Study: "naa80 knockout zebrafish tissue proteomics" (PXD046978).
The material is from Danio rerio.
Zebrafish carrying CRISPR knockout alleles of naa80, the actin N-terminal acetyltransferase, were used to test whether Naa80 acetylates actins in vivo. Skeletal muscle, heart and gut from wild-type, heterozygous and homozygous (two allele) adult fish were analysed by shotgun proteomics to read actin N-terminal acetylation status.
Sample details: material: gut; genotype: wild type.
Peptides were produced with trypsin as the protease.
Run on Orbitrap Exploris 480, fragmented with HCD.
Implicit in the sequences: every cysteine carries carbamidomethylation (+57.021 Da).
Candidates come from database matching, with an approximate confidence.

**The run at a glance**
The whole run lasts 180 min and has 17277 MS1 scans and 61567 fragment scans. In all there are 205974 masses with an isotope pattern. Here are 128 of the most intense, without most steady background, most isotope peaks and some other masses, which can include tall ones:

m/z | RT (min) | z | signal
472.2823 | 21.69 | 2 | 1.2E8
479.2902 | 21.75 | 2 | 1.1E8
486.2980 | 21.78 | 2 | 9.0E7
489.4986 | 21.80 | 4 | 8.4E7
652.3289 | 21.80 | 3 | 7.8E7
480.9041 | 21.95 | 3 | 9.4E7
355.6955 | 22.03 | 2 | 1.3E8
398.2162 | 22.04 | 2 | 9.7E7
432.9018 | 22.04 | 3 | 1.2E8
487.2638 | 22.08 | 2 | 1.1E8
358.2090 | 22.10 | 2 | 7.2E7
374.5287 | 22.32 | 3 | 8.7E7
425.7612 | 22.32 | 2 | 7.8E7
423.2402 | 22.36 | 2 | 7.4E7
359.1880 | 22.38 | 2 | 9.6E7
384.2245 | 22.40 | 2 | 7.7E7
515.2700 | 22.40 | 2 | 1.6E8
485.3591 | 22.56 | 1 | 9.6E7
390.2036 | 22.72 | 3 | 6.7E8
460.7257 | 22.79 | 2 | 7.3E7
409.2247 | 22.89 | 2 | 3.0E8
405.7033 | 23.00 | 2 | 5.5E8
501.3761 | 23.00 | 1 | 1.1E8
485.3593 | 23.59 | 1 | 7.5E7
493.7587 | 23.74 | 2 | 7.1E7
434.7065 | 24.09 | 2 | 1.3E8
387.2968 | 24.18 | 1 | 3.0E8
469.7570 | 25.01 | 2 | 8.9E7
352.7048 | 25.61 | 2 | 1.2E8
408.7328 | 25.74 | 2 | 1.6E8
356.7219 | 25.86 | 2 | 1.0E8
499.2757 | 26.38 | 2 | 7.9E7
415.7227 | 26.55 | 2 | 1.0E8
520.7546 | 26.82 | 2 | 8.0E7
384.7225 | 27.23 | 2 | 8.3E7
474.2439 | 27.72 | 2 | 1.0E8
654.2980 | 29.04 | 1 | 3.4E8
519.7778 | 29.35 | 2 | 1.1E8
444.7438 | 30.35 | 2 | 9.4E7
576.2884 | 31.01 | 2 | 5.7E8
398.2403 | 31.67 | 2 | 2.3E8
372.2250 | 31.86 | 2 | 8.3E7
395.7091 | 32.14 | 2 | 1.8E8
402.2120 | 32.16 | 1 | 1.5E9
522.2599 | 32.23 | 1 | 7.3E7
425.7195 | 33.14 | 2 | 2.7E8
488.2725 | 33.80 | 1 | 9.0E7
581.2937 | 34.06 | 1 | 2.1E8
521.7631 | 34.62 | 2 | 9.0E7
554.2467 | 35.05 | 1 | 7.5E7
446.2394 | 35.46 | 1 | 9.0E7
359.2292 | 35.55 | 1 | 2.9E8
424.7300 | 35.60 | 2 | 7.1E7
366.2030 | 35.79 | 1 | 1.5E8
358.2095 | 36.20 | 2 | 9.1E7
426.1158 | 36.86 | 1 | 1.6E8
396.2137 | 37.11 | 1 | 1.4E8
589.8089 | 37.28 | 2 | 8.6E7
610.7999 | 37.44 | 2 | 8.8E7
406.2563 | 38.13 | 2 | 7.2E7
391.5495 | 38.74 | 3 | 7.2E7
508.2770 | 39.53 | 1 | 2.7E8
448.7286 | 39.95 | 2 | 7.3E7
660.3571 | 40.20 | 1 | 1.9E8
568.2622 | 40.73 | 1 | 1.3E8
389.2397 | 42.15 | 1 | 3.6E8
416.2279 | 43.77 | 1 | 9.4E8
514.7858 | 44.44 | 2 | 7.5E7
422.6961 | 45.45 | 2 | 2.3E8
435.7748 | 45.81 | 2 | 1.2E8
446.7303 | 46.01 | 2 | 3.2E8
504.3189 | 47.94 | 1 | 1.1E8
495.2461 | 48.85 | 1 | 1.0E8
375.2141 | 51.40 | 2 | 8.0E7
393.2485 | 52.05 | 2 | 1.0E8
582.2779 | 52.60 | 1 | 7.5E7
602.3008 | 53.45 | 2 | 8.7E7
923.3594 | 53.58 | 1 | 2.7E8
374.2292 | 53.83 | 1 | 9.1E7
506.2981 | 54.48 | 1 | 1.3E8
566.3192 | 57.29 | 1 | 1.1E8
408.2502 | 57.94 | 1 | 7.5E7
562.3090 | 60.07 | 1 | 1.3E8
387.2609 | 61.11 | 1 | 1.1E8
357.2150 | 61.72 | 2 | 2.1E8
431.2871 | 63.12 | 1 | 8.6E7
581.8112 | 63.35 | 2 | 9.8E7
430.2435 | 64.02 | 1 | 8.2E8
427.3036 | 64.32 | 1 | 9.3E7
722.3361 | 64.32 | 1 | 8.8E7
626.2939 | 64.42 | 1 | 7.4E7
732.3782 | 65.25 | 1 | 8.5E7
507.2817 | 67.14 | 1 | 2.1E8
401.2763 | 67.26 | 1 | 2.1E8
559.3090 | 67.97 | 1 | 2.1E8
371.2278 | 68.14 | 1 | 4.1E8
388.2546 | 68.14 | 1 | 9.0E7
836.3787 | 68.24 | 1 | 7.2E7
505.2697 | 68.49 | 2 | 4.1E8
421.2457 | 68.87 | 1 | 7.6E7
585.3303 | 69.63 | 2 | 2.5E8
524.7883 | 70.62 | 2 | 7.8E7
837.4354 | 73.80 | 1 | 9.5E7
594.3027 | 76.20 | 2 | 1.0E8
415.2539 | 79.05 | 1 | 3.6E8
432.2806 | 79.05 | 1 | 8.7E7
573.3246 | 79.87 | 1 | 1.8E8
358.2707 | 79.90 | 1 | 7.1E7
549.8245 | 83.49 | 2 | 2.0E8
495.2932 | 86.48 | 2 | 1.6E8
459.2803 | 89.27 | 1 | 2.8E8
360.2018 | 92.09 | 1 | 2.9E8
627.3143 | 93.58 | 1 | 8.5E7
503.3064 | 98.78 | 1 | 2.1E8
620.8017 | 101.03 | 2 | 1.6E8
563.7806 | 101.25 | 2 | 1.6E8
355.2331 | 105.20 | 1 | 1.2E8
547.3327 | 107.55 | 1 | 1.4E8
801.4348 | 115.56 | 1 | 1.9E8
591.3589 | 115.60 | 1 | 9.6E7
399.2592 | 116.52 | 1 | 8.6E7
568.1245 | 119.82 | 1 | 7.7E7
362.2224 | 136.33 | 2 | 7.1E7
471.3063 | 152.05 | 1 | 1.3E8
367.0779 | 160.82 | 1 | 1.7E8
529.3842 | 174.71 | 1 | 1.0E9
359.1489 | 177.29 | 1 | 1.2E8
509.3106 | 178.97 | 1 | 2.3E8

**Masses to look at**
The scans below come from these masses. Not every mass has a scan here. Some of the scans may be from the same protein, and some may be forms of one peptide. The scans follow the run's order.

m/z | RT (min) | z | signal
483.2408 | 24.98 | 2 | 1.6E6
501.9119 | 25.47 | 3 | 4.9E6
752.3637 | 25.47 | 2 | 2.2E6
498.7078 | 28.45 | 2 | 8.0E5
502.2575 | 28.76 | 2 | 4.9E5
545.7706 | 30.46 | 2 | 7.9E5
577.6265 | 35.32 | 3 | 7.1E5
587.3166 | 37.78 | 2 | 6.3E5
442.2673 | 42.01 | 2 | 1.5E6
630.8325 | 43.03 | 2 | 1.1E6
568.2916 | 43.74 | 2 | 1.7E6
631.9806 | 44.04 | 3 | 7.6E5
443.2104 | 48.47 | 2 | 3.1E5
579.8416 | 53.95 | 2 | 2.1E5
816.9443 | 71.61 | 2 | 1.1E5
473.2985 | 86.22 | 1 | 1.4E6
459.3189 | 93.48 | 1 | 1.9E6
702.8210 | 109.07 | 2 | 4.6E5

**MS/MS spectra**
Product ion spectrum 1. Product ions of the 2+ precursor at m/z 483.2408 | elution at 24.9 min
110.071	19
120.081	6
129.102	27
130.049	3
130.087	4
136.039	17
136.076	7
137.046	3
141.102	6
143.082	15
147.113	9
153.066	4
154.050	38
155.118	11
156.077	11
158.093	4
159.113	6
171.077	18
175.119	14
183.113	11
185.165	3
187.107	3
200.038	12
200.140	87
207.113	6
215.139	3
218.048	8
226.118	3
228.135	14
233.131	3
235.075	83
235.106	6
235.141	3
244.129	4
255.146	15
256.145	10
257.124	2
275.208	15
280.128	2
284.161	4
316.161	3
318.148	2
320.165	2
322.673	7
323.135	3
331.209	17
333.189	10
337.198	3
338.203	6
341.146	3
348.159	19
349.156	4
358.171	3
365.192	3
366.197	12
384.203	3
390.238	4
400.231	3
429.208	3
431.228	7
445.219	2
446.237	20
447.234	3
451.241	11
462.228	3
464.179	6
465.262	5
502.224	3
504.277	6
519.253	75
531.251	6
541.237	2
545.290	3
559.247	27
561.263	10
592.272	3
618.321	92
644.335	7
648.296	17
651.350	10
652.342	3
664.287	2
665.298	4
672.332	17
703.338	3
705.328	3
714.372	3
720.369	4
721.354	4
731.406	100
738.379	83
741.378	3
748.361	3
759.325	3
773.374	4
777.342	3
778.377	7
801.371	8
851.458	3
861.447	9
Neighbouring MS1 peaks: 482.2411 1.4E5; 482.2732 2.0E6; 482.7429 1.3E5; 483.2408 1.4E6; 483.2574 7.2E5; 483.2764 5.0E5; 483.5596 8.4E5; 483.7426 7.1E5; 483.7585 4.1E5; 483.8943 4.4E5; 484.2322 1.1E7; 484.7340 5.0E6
First choice: SM(ox)IVGESAR
Chance of being right: 99%
Next best: none
Labelled peaks: 175.119 (y1) | 333.189 (y3) | 462.228 (y4) | 519.253 (y5) | 618.321 (y6) | 731.406 (y7) | 235.075 (b2) | 348.159 (b3) | 158.093 (y1-NH3) | 316.161 (y3-NH3) | 502.224 (y5-NH3) | 714.372 (y7-NH3) | 171.077 (b2-CH4SO) | 284.161 (b3-CH4SO) | 320.165 (a3) | 451.241 (parent-CH4SO^2+)
Looks chimeric with: NISFNDKK [z=2] - 147.113 (y1) | 228.135 (b2) | 275.208 (y2) | 390.238 (y3) | 504.277 (y4) | 651.350 (y5) | 738.379 (y6) | 851.458 (y7)

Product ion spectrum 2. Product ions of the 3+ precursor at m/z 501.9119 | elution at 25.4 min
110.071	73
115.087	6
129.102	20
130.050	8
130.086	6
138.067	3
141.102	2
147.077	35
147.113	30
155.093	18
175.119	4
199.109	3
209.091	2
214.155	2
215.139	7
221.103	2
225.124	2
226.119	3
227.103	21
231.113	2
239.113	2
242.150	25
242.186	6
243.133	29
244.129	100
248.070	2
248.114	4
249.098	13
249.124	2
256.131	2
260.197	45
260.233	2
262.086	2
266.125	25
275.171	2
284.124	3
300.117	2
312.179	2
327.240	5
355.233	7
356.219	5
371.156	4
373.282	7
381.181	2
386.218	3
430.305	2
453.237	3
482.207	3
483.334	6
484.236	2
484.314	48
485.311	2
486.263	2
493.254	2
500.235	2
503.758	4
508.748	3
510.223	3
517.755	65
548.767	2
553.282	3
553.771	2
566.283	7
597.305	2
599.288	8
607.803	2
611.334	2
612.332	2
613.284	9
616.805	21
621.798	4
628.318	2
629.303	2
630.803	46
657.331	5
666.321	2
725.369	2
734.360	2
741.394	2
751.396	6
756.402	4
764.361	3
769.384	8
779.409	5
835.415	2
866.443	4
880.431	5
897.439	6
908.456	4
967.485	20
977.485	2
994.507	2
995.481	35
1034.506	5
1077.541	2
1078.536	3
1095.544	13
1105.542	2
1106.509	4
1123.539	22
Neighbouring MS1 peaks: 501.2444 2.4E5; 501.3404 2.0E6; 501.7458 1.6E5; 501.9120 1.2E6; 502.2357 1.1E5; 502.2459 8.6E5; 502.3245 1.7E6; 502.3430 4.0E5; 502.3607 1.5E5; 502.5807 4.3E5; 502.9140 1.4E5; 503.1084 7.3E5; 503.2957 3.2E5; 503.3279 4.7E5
First choice: HQSELRPGEPEPQ
Chance of being right: 99%
Next best: none
Labelled peaks: 147.077 (y1) | 244.129 (y2) | 266.125 (b2) | 482.207 (b4) | 453.237 (b8^2+) | 1034.506 (b9) | 517.755 (b9^2+) | 566.283 (b10^2+) | 630.803 (b11^2+) | 130.050 (y1-NH3) | 226.119 (y2-H2O) | 227.103 (y2-NH3) | 248.114 (b2-H2O) | 249.098 (b2-NH3) | 734.360 (b6-NH3) | 508.748 (b9-H2O^2+) | 621.798 (b11-H2O^2+) | 215.139 (internal EL-CO) | 225.124 (internal EL-H2O) | 243.133 (internal EL) | 284.124 (internal PGE) | 381.181 (internal PGEP) | 510.223 (internal PGEPE) | 110.071 (imm H)

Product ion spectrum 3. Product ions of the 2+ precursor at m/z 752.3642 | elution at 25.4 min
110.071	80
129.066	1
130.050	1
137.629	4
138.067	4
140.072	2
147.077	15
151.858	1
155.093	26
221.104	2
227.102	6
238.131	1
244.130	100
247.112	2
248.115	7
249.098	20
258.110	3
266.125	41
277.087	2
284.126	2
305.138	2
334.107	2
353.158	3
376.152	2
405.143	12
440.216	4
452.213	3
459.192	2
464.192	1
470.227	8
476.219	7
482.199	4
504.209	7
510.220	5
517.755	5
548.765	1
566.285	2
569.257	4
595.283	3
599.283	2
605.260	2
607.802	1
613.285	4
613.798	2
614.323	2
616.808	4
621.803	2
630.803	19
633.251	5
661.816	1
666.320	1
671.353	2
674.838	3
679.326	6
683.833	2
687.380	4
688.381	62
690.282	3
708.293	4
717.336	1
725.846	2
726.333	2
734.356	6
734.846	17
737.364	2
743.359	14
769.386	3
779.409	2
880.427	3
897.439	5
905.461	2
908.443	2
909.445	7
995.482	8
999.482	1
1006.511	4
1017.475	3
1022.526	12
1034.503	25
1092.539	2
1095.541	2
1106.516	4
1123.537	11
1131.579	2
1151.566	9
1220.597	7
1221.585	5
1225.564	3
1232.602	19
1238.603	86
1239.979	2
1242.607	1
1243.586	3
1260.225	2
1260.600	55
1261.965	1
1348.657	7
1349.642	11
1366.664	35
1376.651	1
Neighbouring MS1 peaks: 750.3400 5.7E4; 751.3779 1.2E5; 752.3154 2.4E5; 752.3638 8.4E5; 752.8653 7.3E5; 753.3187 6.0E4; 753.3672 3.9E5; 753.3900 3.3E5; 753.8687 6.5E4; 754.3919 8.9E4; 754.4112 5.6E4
The same neutral mass as scan 2, in a different charge state and at about the same time. The peaks in common include scan 2's b2, b4, b9, b9^2+, b10^2+, b11^2+, y1 and y2.
First choice: HQSELRPGEPEPQ
Chance of being right: 99%
Next best: none
Labelled peaks: 147.077 (y1) | 244.130 (y2) | 470.227 (y4) | 909.445 (y8) | 1022.526 (y9) | 1151.566 (y10) | 1238.603 (y11) | 1366.664 (y12) | 683.833 (y12^2+) | 266.125 (b2) | 353.158 (b3) | 482.199 (b4) | 595.283 (b5) | 905.461 (b8) | 1034.503 (b9) | 517.755 (b9^2+) | 566.285 (b10^2+) | 1260.600 (b11) | 630.803 (b11^2+) | 679.326 (b12^2+) | 129.066 (y1-H2O) | 130.050 (y1-NH3) | 227.102 (y2-NH3) | 452.213 (y4-H2O) | 1220.597 (y11-H2O) | 1221.585 (y11-NH3) | 1348.657 (y12-H2O) | 1349.642 (y12-NH3) | 248.115 (b2-H2O) | 249.098 (b2-NH3) | 464.192 (b4-H2O) | 734.356 (b6-NH3) | 1017.475 (b9-NH3) | 621.803 (b11-H2O^2+) | 238.131 (a2) | 1006.511 (a9) | 1232.602 (a11) | 743.359 (parent-H2O^2+) | 284.126 (internal PGE) | 510.220 (internal PGEPE) | 110.071 (imm H)

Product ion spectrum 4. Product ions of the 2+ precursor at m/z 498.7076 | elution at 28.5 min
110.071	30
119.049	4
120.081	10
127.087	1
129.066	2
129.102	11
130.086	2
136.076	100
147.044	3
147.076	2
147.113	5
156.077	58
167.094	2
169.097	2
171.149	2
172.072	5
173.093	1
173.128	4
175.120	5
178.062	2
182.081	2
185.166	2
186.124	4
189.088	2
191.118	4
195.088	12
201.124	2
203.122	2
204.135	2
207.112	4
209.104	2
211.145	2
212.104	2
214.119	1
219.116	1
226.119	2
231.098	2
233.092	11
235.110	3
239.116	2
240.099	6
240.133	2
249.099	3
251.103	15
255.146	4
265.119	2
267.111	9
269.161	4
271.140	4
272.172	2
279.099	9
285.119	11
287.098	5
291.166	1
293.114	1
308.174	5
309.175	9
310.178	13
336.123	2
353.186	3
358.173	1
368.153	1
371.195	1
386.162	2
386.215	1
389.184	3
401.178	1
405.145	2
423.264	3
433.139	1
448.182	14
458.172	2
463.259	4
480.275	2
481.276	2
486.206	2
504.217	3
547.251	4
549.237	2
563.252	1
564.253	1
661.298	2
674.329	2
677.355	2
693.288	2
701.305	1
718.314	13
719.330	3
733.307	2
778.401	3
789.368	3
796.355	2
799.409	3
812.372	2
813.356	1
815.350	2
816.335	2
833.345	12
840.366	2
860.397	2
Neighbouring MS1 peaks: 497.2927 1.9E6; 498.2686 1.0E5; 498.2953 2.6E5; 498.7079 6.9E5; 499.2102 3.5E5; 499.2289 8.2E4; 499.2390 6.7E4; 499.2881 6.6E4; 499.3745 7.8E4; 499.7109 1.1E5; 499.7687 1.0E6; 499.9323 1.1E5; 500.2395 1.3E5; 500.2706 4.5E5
First choice: YDGNVYEH
Chance of being right: 99%
Next best: none
Labelled peaks: 156.077 (y1) | 285.119 (y2) | 448.182 (y3) | 547.251 (y4) | 661.298 (y5) | 718.314 (y6) | 833.345 (y7) | 279.099 (b2) | 336.123 (b3) | 549.237 (b5) | 267.111 (y2-H2O) | 265.119 (y4-H2O^2+) | 433.139 (b4-NH3) | 251.103 (a2) | 172.072 (internal GN) | 186.124 (internal NV-CO) | 214.119 (internal NV) | 271.140 (internal GNV) | 287.098 (internal DGN) | 293.114 (internal YE) | 110.071 (imm H) | 136.076 (imm Y)

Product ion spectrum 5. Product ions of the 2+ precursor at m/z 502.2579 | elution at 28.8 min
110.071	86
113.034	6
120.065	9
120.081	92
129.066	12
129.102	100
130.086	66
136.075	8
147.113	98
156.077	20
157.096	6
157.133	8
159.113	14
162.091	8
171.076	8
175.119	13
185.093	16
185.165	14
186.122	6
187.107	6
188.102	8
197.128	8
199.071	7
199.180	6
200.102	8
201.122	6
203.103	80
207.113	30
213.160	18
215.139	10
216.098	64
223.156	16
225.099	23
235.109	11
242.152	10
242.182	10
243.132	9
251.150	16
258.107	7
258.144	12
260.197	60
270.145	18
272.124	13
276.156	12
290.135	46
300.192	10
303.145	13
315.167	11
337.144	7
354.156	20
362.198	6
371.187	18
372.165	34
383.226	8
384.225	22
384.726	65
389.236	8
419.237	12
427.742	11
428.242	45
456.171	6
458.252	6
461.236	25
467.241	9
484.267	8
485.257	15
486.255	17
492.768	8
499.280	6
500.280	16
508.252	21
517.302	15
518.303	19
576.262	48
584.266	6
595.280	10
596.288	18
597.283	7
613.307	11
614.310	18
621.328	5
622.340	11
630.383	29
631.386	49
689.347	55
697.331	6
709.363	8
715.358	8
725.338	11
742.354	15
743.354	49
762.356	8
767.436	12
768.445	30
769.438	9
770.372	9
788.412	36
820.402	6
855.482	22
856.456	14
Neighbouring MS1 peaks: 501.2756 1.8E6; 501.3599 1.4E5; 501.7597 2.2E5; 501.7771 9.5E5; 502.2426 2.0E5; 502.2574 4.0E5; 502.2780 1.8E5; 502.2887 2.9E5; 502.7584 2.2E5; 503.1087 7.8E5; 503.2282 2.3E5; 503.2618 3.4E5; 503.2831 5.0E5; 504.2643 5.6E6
First choice: TNVLDGGAEK
Chance of being right: 99%
Next best: none
Labelled peaks: 147.113 (y1) | 276.156 (y2) | 461.236 (y5) | 576.262 (y6) | 689.347 (y7) | 788.412 (y8) | 216.098 (b2) | 315.167 (b3) | 129.102 (y1-H2O) | 130.086 (y1-NH3) | 258.144 (y2-H2O) | 199.071 (b2-NH3) | 188.102 (a2) | 258.107 (internal GAE)

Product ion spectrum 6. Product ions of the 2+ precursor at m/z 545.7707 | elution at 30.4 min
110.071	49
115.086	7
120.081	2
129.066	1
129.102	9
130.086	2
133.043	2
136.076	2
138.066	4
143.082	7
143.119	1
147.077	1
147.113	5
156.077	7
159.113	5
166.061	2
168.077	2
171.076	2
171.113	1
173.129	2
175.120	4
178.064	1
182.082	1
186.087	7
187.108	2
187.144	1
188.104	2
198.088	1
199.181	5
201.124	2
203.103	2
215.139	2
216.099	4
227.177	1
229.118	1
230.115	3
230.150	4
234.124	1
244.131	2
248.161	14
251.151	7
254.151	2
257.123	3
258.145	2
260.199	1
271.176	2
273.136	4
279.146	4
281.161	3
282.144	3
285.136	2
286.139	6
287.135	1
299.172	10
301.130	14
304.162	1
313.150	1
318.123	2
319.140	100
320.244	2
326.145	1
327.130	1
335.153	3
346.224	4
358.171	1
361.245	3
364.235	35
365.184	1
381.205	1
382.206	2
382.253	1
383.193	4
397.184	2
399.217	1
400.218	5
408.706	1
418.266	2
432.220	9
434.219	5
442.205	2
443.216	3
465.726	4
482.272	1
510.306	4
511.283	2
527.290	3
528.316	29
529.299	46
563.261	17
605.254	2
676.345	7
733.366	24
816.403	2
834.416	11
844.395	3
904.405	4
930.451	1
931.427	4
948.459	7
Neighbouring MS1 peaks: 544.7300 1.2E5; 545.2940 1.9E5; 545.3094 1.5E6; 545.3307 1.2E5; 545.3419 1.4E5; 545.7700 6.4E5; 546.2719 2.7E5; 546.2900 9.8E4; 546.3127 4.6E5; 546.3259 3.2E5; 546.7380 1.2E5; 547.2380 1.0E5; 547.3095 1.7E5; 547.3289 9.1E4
First choice: AANTGIEVCR
Chance of being right: 99%
Next best: none
Labelled peaks: 175.120 (y1) | 335.153 (y2) | 434.219 (y3) | 563.261 (y4) | 676.345 (y5) | 733.366 (y6) | 834.416 (y7) | 948.459 (y8) | 143.082 (b2) | 257.123 (b3) | 358.171 (b4) | 318.123 (y2-NH3) | 816.403 (y7-H2O) | 408.706 (y7-H2O^2+) | 930.451 (y8-H2O) | 931.427 (y8-NH3) | 465.726 (y8-H2O^2+) | 397.184 (b5-H2O) | 115.086 (a2) | 133.043 (imm C(cam))

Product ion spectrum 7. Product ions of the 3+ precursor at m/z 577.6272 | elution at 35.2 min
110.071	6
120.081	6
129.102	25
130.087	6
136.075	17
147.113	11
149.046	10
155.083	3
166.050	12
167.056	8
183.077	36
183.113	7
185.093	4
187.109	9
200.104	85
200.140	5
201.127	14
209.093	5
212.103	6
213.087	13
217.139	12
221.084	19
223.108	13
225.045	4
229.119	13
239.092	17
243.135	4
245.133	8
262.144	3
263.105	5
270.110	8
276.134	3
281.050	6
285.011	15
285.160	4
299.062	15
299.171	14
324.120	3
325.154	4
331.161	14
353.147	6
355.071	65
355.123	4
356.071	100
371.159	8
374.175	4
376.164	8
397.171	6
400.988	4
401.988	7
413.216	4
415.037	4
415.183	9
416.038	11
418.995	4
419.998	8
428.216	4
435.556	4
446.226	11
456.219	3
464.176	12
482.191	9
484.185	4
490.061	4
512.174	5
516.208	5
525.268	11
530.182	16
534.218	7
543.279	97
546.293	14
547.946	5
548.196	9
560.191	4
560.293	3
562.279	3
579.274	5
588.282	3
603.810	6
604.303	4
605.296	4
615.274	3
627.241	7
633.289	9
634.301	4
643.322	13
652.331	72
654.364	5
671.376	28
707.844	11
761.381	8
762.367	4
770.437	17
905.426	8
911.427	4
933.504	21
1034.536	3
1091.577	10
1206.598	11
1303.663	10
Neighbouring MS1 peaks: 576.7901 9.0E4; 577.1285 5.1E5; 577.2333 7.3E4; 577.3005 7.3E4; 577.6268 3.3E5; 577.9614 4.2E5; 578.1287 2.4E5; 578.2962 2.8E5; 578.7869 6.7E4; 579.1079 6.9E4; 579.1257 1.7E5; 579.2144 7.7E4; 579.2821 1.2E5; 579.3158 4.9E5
First choice: AQVEPDGTYVKPPSDK
Chance of being right: 99%
Next best: none
Labelled peaks: 147.113 (y1) | 262.144 (y2) | 446.226 (y4) | 543.279 (y5) | 671.376 (y6) | 770.437 (y7) | 933.504 (y8) | 1091.577 (y10) | 546.293 (y10^2+) | 1206.598 (y11) | 603.810 (y11^2+) | 1303.663 (y12) | 652.331 (y12^2+) | 200.104 (b2) | 299.171 (b3) | 428.216 (b4) | 525.268 (b5) | 643.322 (b12^2+) | 129.102 (y1-H2O) | 130.087 (y1-NH3) | 331.161 (y3-H2O) | 707.844 (y13-H2O^2+) | 183.077 (b2-NH3) | 185.093 (internal PS) | 213.087 (internal PD) | 229.119 (internal VE) | 270.110 (internal PDG) | 371.159 (internal PDGT) | 397.171 (internal PPSD) | 534.218 (internal PDGTY) | 633.289 (internal PDGTYV) | 136.075 (imm Y)

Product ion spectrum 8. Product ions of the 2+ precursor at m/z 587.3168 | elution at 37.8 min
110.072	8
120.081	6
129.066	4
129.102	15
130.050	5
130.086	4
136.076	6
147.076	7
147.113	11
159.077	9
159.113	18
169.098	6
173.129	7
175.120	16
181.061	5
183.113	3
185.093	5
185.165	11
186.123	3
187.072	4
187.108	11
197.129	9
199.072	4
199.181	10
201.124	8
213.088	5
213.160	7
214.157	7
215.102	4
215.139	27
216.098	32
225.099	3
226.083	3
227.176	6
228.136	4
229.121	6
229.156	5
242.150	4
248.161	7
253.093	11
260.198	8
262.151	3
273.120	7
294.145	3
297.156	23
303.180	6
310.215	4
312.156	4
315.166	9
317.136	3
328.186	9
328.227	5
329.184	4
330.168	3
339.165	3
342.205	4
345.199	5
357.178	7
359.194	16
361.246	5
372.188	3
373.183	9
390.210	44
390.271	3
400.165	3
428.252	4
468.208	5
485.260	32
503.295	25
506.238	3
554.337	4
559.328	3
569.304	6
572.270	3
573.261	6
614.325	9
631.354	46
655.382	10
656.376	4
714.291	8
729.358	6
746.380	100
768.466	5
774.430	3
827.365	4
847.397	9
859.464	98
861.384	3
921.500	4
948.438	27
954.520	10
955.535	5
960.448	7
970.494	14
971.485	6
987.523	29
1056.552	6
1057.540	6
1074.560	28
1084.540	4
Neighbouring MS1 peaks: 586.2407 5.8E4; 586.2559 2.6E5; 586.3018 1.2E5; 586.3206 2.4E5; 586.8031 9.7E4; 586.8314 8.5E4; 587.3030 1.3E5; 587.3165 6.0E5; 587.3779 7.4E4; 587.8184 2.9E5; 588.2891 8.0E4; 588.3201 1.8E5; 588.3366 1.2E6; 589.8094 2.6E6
First choice: VSQLDQISQR
Chance of being right: 99%
Next best: none
Labelled peaks: 175.120 (y1) | 303.180 (y2) | 390.210 (y3) | 503.295 (y4) | 631.354 (y5) | 746.380 (y6) | 859.464 (y7) | 987.523 (y8) | 1074.560 (y9) | 187.108 (b2) | 315.166 (b3) | 428.252 (b4) | 373.183 (y3-NH3) | 614.325 (y5-NH3) | 729.358 (y6-NH3) | 970.494 (y8-NH3) | 485.260 (y8-H2O^2+) | 1056.552 (y9-H2O) | 1057.540 (y9-NH3) | 169.098 (b2-H2O) | 297.156 (b3-H2O) | 159.113 (a2) | 173.129 (internal IS-CO) | 183.113 (internal IS-H2O) | 201.124 (internal IS) | 214.157 (internal QL-CO) | 216.098 (internal SQ) | 229.121 (internal LD) | 242.150 (internal QL) | 329.184 (internal SQL) | 357.178 (internal QLD)

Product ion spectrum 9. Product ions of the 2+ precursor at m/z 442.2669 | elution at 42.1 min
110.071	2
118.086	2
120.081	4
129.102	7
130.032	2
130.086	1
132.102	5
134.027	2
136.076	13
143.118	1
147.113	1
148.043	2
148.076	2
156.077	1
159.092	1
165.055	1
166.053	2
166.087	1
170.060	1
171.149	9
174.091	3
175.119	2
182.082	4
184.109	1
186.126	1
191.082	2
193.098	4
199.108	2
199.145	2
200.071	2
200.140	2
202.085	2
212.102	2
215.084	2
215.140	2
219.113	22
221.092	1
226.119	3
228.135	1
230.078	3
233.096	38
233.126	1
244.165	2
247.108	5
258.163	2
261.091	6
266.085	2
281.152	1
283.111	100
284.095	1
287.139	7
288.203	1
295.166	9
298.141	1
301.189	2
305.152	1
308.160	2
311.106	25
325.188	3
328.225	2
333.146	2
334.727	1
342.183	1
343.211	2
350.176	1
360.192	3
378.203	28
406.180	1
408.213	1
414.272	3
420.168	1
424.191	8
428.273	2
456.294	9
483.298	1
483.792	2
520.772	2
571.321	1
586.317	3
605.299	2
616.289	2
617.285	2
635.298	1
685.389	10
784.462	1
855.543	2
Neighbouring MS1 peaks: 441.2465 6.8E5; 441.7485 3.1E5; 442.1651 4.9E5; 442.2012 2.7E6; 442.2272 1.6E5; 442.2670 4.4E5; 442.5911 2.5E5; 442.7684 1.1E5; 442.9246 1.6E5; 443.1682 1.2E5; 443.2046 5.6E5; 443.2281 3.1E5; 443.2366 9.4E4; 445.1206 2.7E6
First choice: VVVGDIGPK
Chance of being right: 90%
Next best: none
Labelled peaks: 147.113 (y1) | 244.165 (y2) | 301.189 (y3) | 414.272 (y4) | 586.317 (y6) | 685.389 (y7) | 784.462 (y8) | 199.145 (b2) | 129.102 (y1-H2O) | 130.086 (y1-NH3) | 171.149 (a2)

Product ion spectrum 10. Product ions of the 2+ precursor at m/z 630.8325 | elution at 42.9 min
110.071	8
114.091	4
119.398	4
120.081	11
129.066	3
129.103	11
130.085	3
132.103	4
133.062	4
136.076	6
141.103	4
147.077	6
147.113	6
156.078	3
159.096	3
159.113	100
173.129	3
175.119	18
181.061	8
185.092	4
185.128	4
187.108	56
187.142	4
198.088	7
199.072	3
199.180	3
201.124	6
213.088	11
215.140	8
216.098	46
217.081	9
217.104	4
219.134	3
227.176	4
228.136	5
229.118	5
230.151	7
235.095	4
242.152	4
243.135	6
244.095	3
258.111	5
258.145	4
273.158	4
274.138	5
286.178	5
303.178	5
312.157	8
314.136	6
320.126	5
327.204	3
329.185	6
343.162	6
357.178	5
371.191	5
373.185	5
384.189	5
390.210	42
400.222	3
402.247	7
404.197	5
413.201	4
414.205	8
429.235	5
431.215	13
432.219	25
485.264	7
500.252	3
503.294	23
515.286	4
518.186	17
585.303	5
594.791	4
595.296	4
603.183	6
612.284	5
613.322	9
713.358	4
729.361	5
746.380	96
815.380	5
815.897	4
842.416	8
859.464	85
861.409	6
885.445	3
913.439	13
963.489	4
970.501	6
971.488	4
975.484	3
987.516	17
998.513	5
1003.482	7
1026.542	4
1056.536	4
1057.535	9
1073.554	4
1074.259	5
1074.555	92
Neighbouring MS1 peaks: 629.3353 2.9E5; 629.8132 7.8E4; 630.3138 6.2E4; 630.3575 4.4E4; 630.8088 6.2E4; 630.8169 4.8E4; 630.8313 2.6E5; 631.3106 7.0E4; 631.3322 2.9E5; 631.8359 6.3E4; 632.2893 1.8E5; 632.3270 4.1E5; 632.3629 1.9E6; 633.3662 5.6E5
Relative to scan 8, the neutral mass is about 87.03 Da heavier. Shared peaks include scan 8's y1, y2, y3, y4, y6, y7, y8 and y9. Moved by the same mass: scan 8's b2 to 274.138 (b3 here), b4 to 515.286 (b5 here).
First choice: SVSQLDQISQR
Chance of being right: 99%
Next best: none
Labelled peaks: 175.119 (y1) | 303.178 (y2) | 390.210 (y3) | 503.294 (y4) | 746.380 (y6) | 859.464 (y7) | 987.516 (y8) | 1074.555 (y9) | 187.108 (b2) | 274.138 (b3) | 515.286 (b5) | 373.185 (y3-NH3) | 729.361 (y6-NH3) | 970.501 (y8-NH3) | 485.264 (y8-H2O^2+) | 1056.536 (y9-H2O) | 1057.535 (y9-NH3) | 384.189 (b4-H2O) | 159.113 (a2) | 173.129 (internal IS-CO) | 198.088 (internal SQ-H2O) | 201.124 (internal IS) | 216.098 (internal SQ) | 229.118 (internal LD) | 242.152 (internal QL) | 244.095 (internal DQ) | 329.185 (internal SQL) | 357.178 (internal QLD)

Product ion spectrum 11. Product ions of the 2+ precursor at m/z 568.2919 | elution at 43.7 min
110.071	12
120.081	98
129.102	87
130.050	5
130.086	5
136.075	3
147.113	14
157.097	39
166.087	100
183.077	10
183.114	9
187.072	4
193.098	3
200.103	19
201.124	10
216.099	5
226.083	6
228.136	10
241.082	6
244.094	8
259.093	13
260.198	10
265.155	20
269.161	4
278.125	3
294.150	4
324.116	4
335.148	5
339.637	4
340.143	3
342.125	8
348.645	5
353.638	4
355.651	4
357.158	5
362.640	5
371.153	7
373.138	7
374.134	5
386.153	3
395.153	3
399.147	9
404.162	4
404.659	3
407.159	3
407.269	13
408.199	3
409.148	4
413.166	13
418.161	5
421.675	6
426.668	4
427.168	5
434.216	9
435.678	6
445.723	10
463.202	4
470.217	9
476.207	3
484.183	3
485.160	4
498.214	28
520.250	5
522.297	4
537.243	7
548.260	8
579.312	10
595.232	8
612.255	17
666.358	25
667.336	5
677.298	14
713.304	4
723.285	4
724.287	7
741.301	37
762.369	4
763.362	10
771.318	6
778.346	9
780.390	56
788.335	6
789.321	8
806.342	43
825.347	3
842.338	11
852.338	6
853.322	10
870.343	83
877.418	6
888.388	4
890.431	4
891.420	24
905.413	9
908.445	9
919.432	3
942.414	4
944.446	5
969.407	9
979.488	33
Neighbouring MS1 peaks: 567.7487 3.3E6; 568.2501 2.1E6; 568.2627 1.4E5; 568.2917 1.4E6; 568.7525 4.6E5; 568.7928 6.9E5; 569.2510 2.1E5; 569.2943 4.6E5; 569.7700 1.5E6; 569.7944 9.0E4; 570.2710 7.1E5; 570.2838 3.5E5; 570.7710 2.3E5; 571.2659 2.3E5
First choice: GVAQNSGDFLK
Chance of being right: 99%
Next best: none
Labelled peaks: 147.113 (y1) | 260.198 (y2) | 407.269 (y3) | 522.297 (y4) | 579.312 (y5) | 666.358 (y6) | 780.390 (y7) | 908.445 (y8) | 979.488 (y9) | 157.097 (b2) | 228.136 (b3) | 130.086 (y1-NH3) | 762.369 (y7-H2O) | 763.362 (y7-NH3) | 890.431 (y8-H2O) | 891.420 (y8-NH3) | 445.723 (y8-H2O^2+) | 129.102 (a2) | 374.134 (internal NSGD) | 407.159 (internal SGDF) | 120.081 (imm F)

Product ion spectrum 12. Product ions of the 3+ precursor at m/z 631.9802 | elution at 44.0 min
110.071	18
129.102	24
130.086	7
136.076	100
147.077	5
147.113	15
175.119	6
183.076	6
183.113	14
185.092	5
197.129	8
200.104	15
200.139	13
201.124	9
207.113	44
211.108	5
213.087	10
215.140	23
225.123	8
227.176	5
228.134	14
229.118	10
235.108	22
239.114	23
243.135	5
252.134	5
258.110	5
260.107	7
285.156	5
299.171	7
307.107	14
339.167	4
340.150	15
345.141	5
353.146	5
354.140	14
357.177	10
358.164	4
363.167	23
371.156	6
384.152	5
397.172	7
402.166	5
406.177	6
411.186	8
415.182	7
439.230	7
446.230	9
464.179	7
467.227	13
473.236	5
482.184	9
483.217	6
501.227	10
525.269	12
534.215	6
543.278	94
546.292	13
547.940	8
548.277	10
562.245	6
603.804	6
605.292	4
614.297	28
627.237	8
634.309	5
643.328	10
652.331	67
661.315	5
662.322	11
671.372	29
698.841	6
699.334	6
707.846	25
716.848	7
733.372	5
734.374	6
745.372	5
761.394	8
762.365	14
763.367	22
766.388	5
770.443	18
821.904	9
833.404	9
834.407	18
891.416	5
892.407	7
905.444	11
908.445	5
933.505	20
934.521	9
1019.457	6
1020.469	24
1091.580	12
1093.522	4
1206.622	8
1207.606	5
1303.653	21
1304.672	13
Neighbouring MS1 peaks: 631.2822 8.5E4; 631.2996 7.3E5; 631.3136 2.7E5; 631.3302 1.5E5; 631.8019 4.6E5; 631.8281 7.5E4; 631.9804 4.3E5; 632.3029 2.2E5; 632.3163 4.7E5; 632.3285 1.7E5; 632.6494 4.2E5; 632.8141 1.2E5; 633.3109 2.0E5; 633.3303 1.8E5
Against scan 7, the neutral mass is about 163.06 Da heavier. The peaks in common include that scan's y6, y7, y8, y10, y10^2+, y11^2+, y12 and y12^2+. Shifted by that mass: scan 7's b2 to 363.167 (b3 here).
First choice: YAQVEPDGTYVKPPSDK
Chance of being right: 99%
Next best: none
Labelled peaks: 147.113 (y1) | 446.230 (y4) | 543.278 (y5) | 671.372 (y6) | 770.443 (y7) | 933.505 (y8) | 1091.580 (y10) | 546.292 (y10^2+) | 603.804 (y11^2+) | 1303.653 (y12) | 652.331 (y12^2+) | 716.848 (y13^2+) | 766.388 (y14^2+) | 235.108 (b2) | 363.167 (b3) | 129.102 (y1-H2O) | 130.086 (y1-NH3) | 525.269 (y5-H2O) | 643.328 (y12-H2O^2+) | 707.846 (y13-H2O^2+) | 821.904 (y15-NH3^2+) | 207.113 (a2) | 185.092 (internal PS) | 200.104 (internal AQ) | 200.139 (internal QV-CO) | 201.124 (internal VE-CO) | 211.108 (internal VE-H2O) | 213.087 (internal PD) | 228.134 (internal QV) | 229.118 (internal VE) | 299.171 (internal AQV) | 339.167 (internal QVE-H2O) | 357.177 (internal QVE) | 371.156 (internal PDGT) | 397.172 (internal PPSD) | 136.076 (imm Y)
Looks chimeric with: ELDAATVEEER [z=2] - 175.119 (y1) | 243.135 (b2) | 358.164 (b3) | 562.245 (y4) | 661.315 (y5) | 762.365 (y6) | 833.404 (y7)

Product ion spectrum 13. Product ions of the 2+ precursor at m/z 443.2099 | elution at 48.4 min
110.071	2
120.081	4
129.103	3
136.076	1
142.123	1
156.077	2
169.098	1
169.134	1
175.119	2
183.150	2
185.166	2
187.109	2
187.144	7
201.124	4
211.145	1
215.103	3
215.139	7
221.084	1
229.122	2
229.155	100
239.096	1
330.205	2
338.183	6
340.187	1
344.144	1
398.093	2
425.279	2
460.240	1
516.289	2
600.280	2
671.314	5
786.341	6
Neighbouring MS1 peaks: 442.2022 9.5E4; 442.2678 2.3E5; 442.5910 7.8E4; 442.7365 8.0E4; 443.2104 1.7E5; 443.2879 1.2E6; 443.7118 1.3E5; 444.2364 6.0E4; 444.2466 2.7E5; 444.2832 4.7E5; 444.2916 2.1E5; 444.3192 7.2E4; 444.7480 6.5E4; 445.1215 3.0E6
First choice: VDAFDYR
Chance of being right: 98%
Next best: none
Labelled peaks: 175.119 (y1) | 338.183 (y2) | 600.280 (y4) | 671.314 (y5) | 786.341 (y6) | 215.103 (b2) | 187.109 (a2) | 120.081 (imm F) | 136.076 (imm Y)

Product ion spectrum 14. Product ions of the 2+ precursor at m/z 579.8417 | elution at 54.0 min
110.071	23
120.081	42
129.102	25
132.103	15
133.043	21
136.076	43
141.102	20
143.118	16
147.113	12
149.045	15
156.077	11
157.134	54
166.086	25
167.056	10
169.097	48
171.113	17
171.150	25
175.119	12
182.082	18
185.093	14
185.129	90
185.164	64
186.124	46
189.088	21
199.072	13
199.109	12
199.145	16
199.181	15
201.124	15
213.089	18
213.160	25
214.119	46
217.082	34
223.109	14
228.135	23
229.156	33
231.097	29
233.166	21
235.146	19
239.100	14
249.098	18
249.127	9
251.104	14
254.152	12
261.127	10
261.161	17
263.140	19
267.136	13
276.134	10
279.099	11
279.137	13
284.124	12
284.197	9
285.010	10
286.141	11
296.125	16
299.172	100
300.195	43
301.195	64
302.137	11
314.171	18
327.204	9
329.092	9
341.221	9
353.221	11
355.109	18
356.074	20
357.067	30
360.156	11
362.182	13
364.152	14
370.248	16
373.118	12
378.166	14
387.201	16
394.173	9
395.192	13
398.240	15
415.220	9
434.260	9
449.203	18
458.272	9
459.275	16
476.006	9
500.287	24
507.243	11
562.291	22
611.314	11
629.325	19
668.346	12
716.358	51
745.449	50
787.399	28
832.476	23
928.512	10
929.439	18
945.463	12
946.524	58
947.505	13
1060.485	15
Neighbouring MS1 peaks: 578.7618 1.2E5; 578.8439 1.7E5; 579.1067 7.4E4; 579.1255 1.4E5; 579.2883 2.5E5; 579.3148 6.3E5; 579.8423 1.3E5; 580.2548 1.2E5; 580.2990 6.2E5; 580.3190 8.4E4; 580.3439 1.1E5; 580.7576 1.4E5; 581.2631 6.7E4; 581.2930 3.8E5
First choice: VLNSPTISSIK
Chance of being right: 75%
Next best: none
Labelled peaks: 147.113 (y1) | 434.260 (y4) | 745.449 (y7) | 832.476 (y8) | 946.524 (y9) | 213.160 (b2) | 327.204 (b3) | 129.102 (y1-H2O) | 928.512 (y9-H2O) | 185.164 (a2)

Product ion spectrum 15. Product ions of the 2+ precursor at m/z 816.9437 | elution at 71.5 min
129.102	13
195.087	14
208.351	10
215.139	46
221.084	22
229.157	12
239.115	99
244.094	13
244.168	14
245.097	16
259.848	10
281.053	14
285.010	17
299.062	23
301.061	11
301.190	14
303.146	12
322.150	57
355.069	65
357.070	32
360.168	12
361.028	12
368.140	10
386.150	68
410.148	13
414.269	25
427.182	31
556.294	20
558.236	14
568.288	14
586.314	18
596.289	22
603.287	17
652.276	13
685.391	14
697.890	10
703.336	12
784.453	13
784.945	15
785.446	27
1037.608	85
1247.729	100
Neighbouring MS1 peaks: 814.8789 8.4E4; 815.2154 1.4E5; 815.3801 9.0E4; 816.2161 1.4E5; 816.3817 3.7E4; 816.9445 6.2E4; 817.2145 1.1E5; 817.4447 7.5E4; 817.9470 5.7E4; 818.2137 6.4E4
Compared with scan 9, the neutral mass is about 749.35 Da heavier. Recurring here: that scan's y2, y3, y4, y6, y7 and y8.
First choice: THM(ox)PLPGVVVGDIGPK
Chance of being right: 99%
Next best: none
Labelled peaks: 244.168 (y2) | 301.190 (y3) | 414.269 (y4) | 586.314 (y6) | 685.391 (y7) | 784.453 (y8) | 1037.608 (y11) | 1247.729 (y13) | 697.890 (y14^2+) | 239.115 (b2) | 386.150 (b3) | 596.289 (b5) | 129.102 (y1-H2O) | 322.150 (b3-CH4SO) | 368.140 (b3-H2O) | 784.945 (parent-CH4SO^2+) | 245.097 (internal M(ox)P) | 785.446 (parent-CH4SO^2+ isotope)

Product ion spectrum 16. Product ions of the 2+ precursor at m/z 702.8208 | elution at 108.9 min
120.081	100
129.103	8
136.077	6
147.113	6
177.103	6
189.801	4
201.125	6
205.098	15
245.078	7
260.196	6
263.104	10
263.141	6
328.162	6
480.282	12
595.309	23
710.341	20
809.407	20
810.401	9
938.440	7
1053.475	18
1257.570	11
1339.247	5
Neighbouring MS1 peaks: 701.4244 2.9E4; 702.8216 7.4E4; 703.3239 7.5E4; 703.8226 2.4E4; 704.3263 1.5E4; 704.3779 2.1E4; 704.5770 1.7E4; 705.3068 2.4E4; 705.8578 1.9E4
First choice: FGFDEVDN(deam)GYLK
Chance of being right: 99%
Next best: none
Labelled peaks: 147.113 (y1) | 260.196 (y2) | 480.282 (y4) | 595.309 (y5) | 710.341 (y6) | 809.407 (y7) | 938.440 (y8) | 1053.475 (y9) | 1257.570 (y11) | 205.098 (b2) | 129.103 (y1-H2O) | 177.103 (a2) | 245.078 (internal DE) | 263.104 (internal FD) | 120.081 (imm F) | 136.077 (imm Y)

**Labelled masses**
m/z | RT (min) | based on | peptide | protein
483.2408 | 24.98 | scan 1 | SM(ox)IVGESAR | acox1
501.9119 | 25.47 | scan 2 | HQSELRPGEPEPQ | acox1
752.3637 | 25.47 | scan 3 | HQSELRPGEPEPQ | acox1
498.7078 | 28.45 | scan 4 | YDGNVYEH | acox1
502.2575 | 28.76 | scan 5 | TNVLDGGAEK | acox1
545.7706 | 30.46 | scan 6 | AANTGIEVCR | acox1
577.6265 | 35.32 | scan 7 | AQVEPDGTYVKPPSDK | acox1
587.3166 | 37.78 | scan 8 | VSQLDQISQR | acox1
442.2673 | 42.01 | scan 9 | VVVGDIGPK | acox1
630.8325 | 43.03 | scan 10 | SVSQLDQISQR | acox1
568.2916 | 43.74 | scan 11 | GVAQNSGDFLK | acox1
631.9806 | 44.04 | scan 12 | YAQVEPDGTYVKPPSDK | acox1
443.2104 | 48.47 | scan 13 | VDAFDYR | acox1
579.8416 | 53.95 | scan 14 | VLNSPTISSIK (uncertain) | acox1, if the peptide is right
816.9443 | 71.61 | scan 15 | THM(ox)PLPGVVVGDIGPK | acox1
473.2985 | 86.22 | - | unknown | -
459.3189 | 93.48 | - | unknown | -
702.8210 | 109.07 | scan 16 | FGFDEVDN(deam)GYLK | acox1

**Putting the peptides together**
- Scans 1, 2, 3, 4, 5, 6, 7, 8, 9, 10, 11, 12, 13, 15 and 16: 14 peptides of Acyl-coenzyme A oxidase (acox1, F1R071). These scans cover residues 20-29, 214-241, 256-272, 283-291, 308-320, 384-393, 565-575, 580-590, 606-612 and 623-630 of its 660 residues. Scan 14 may belong here too.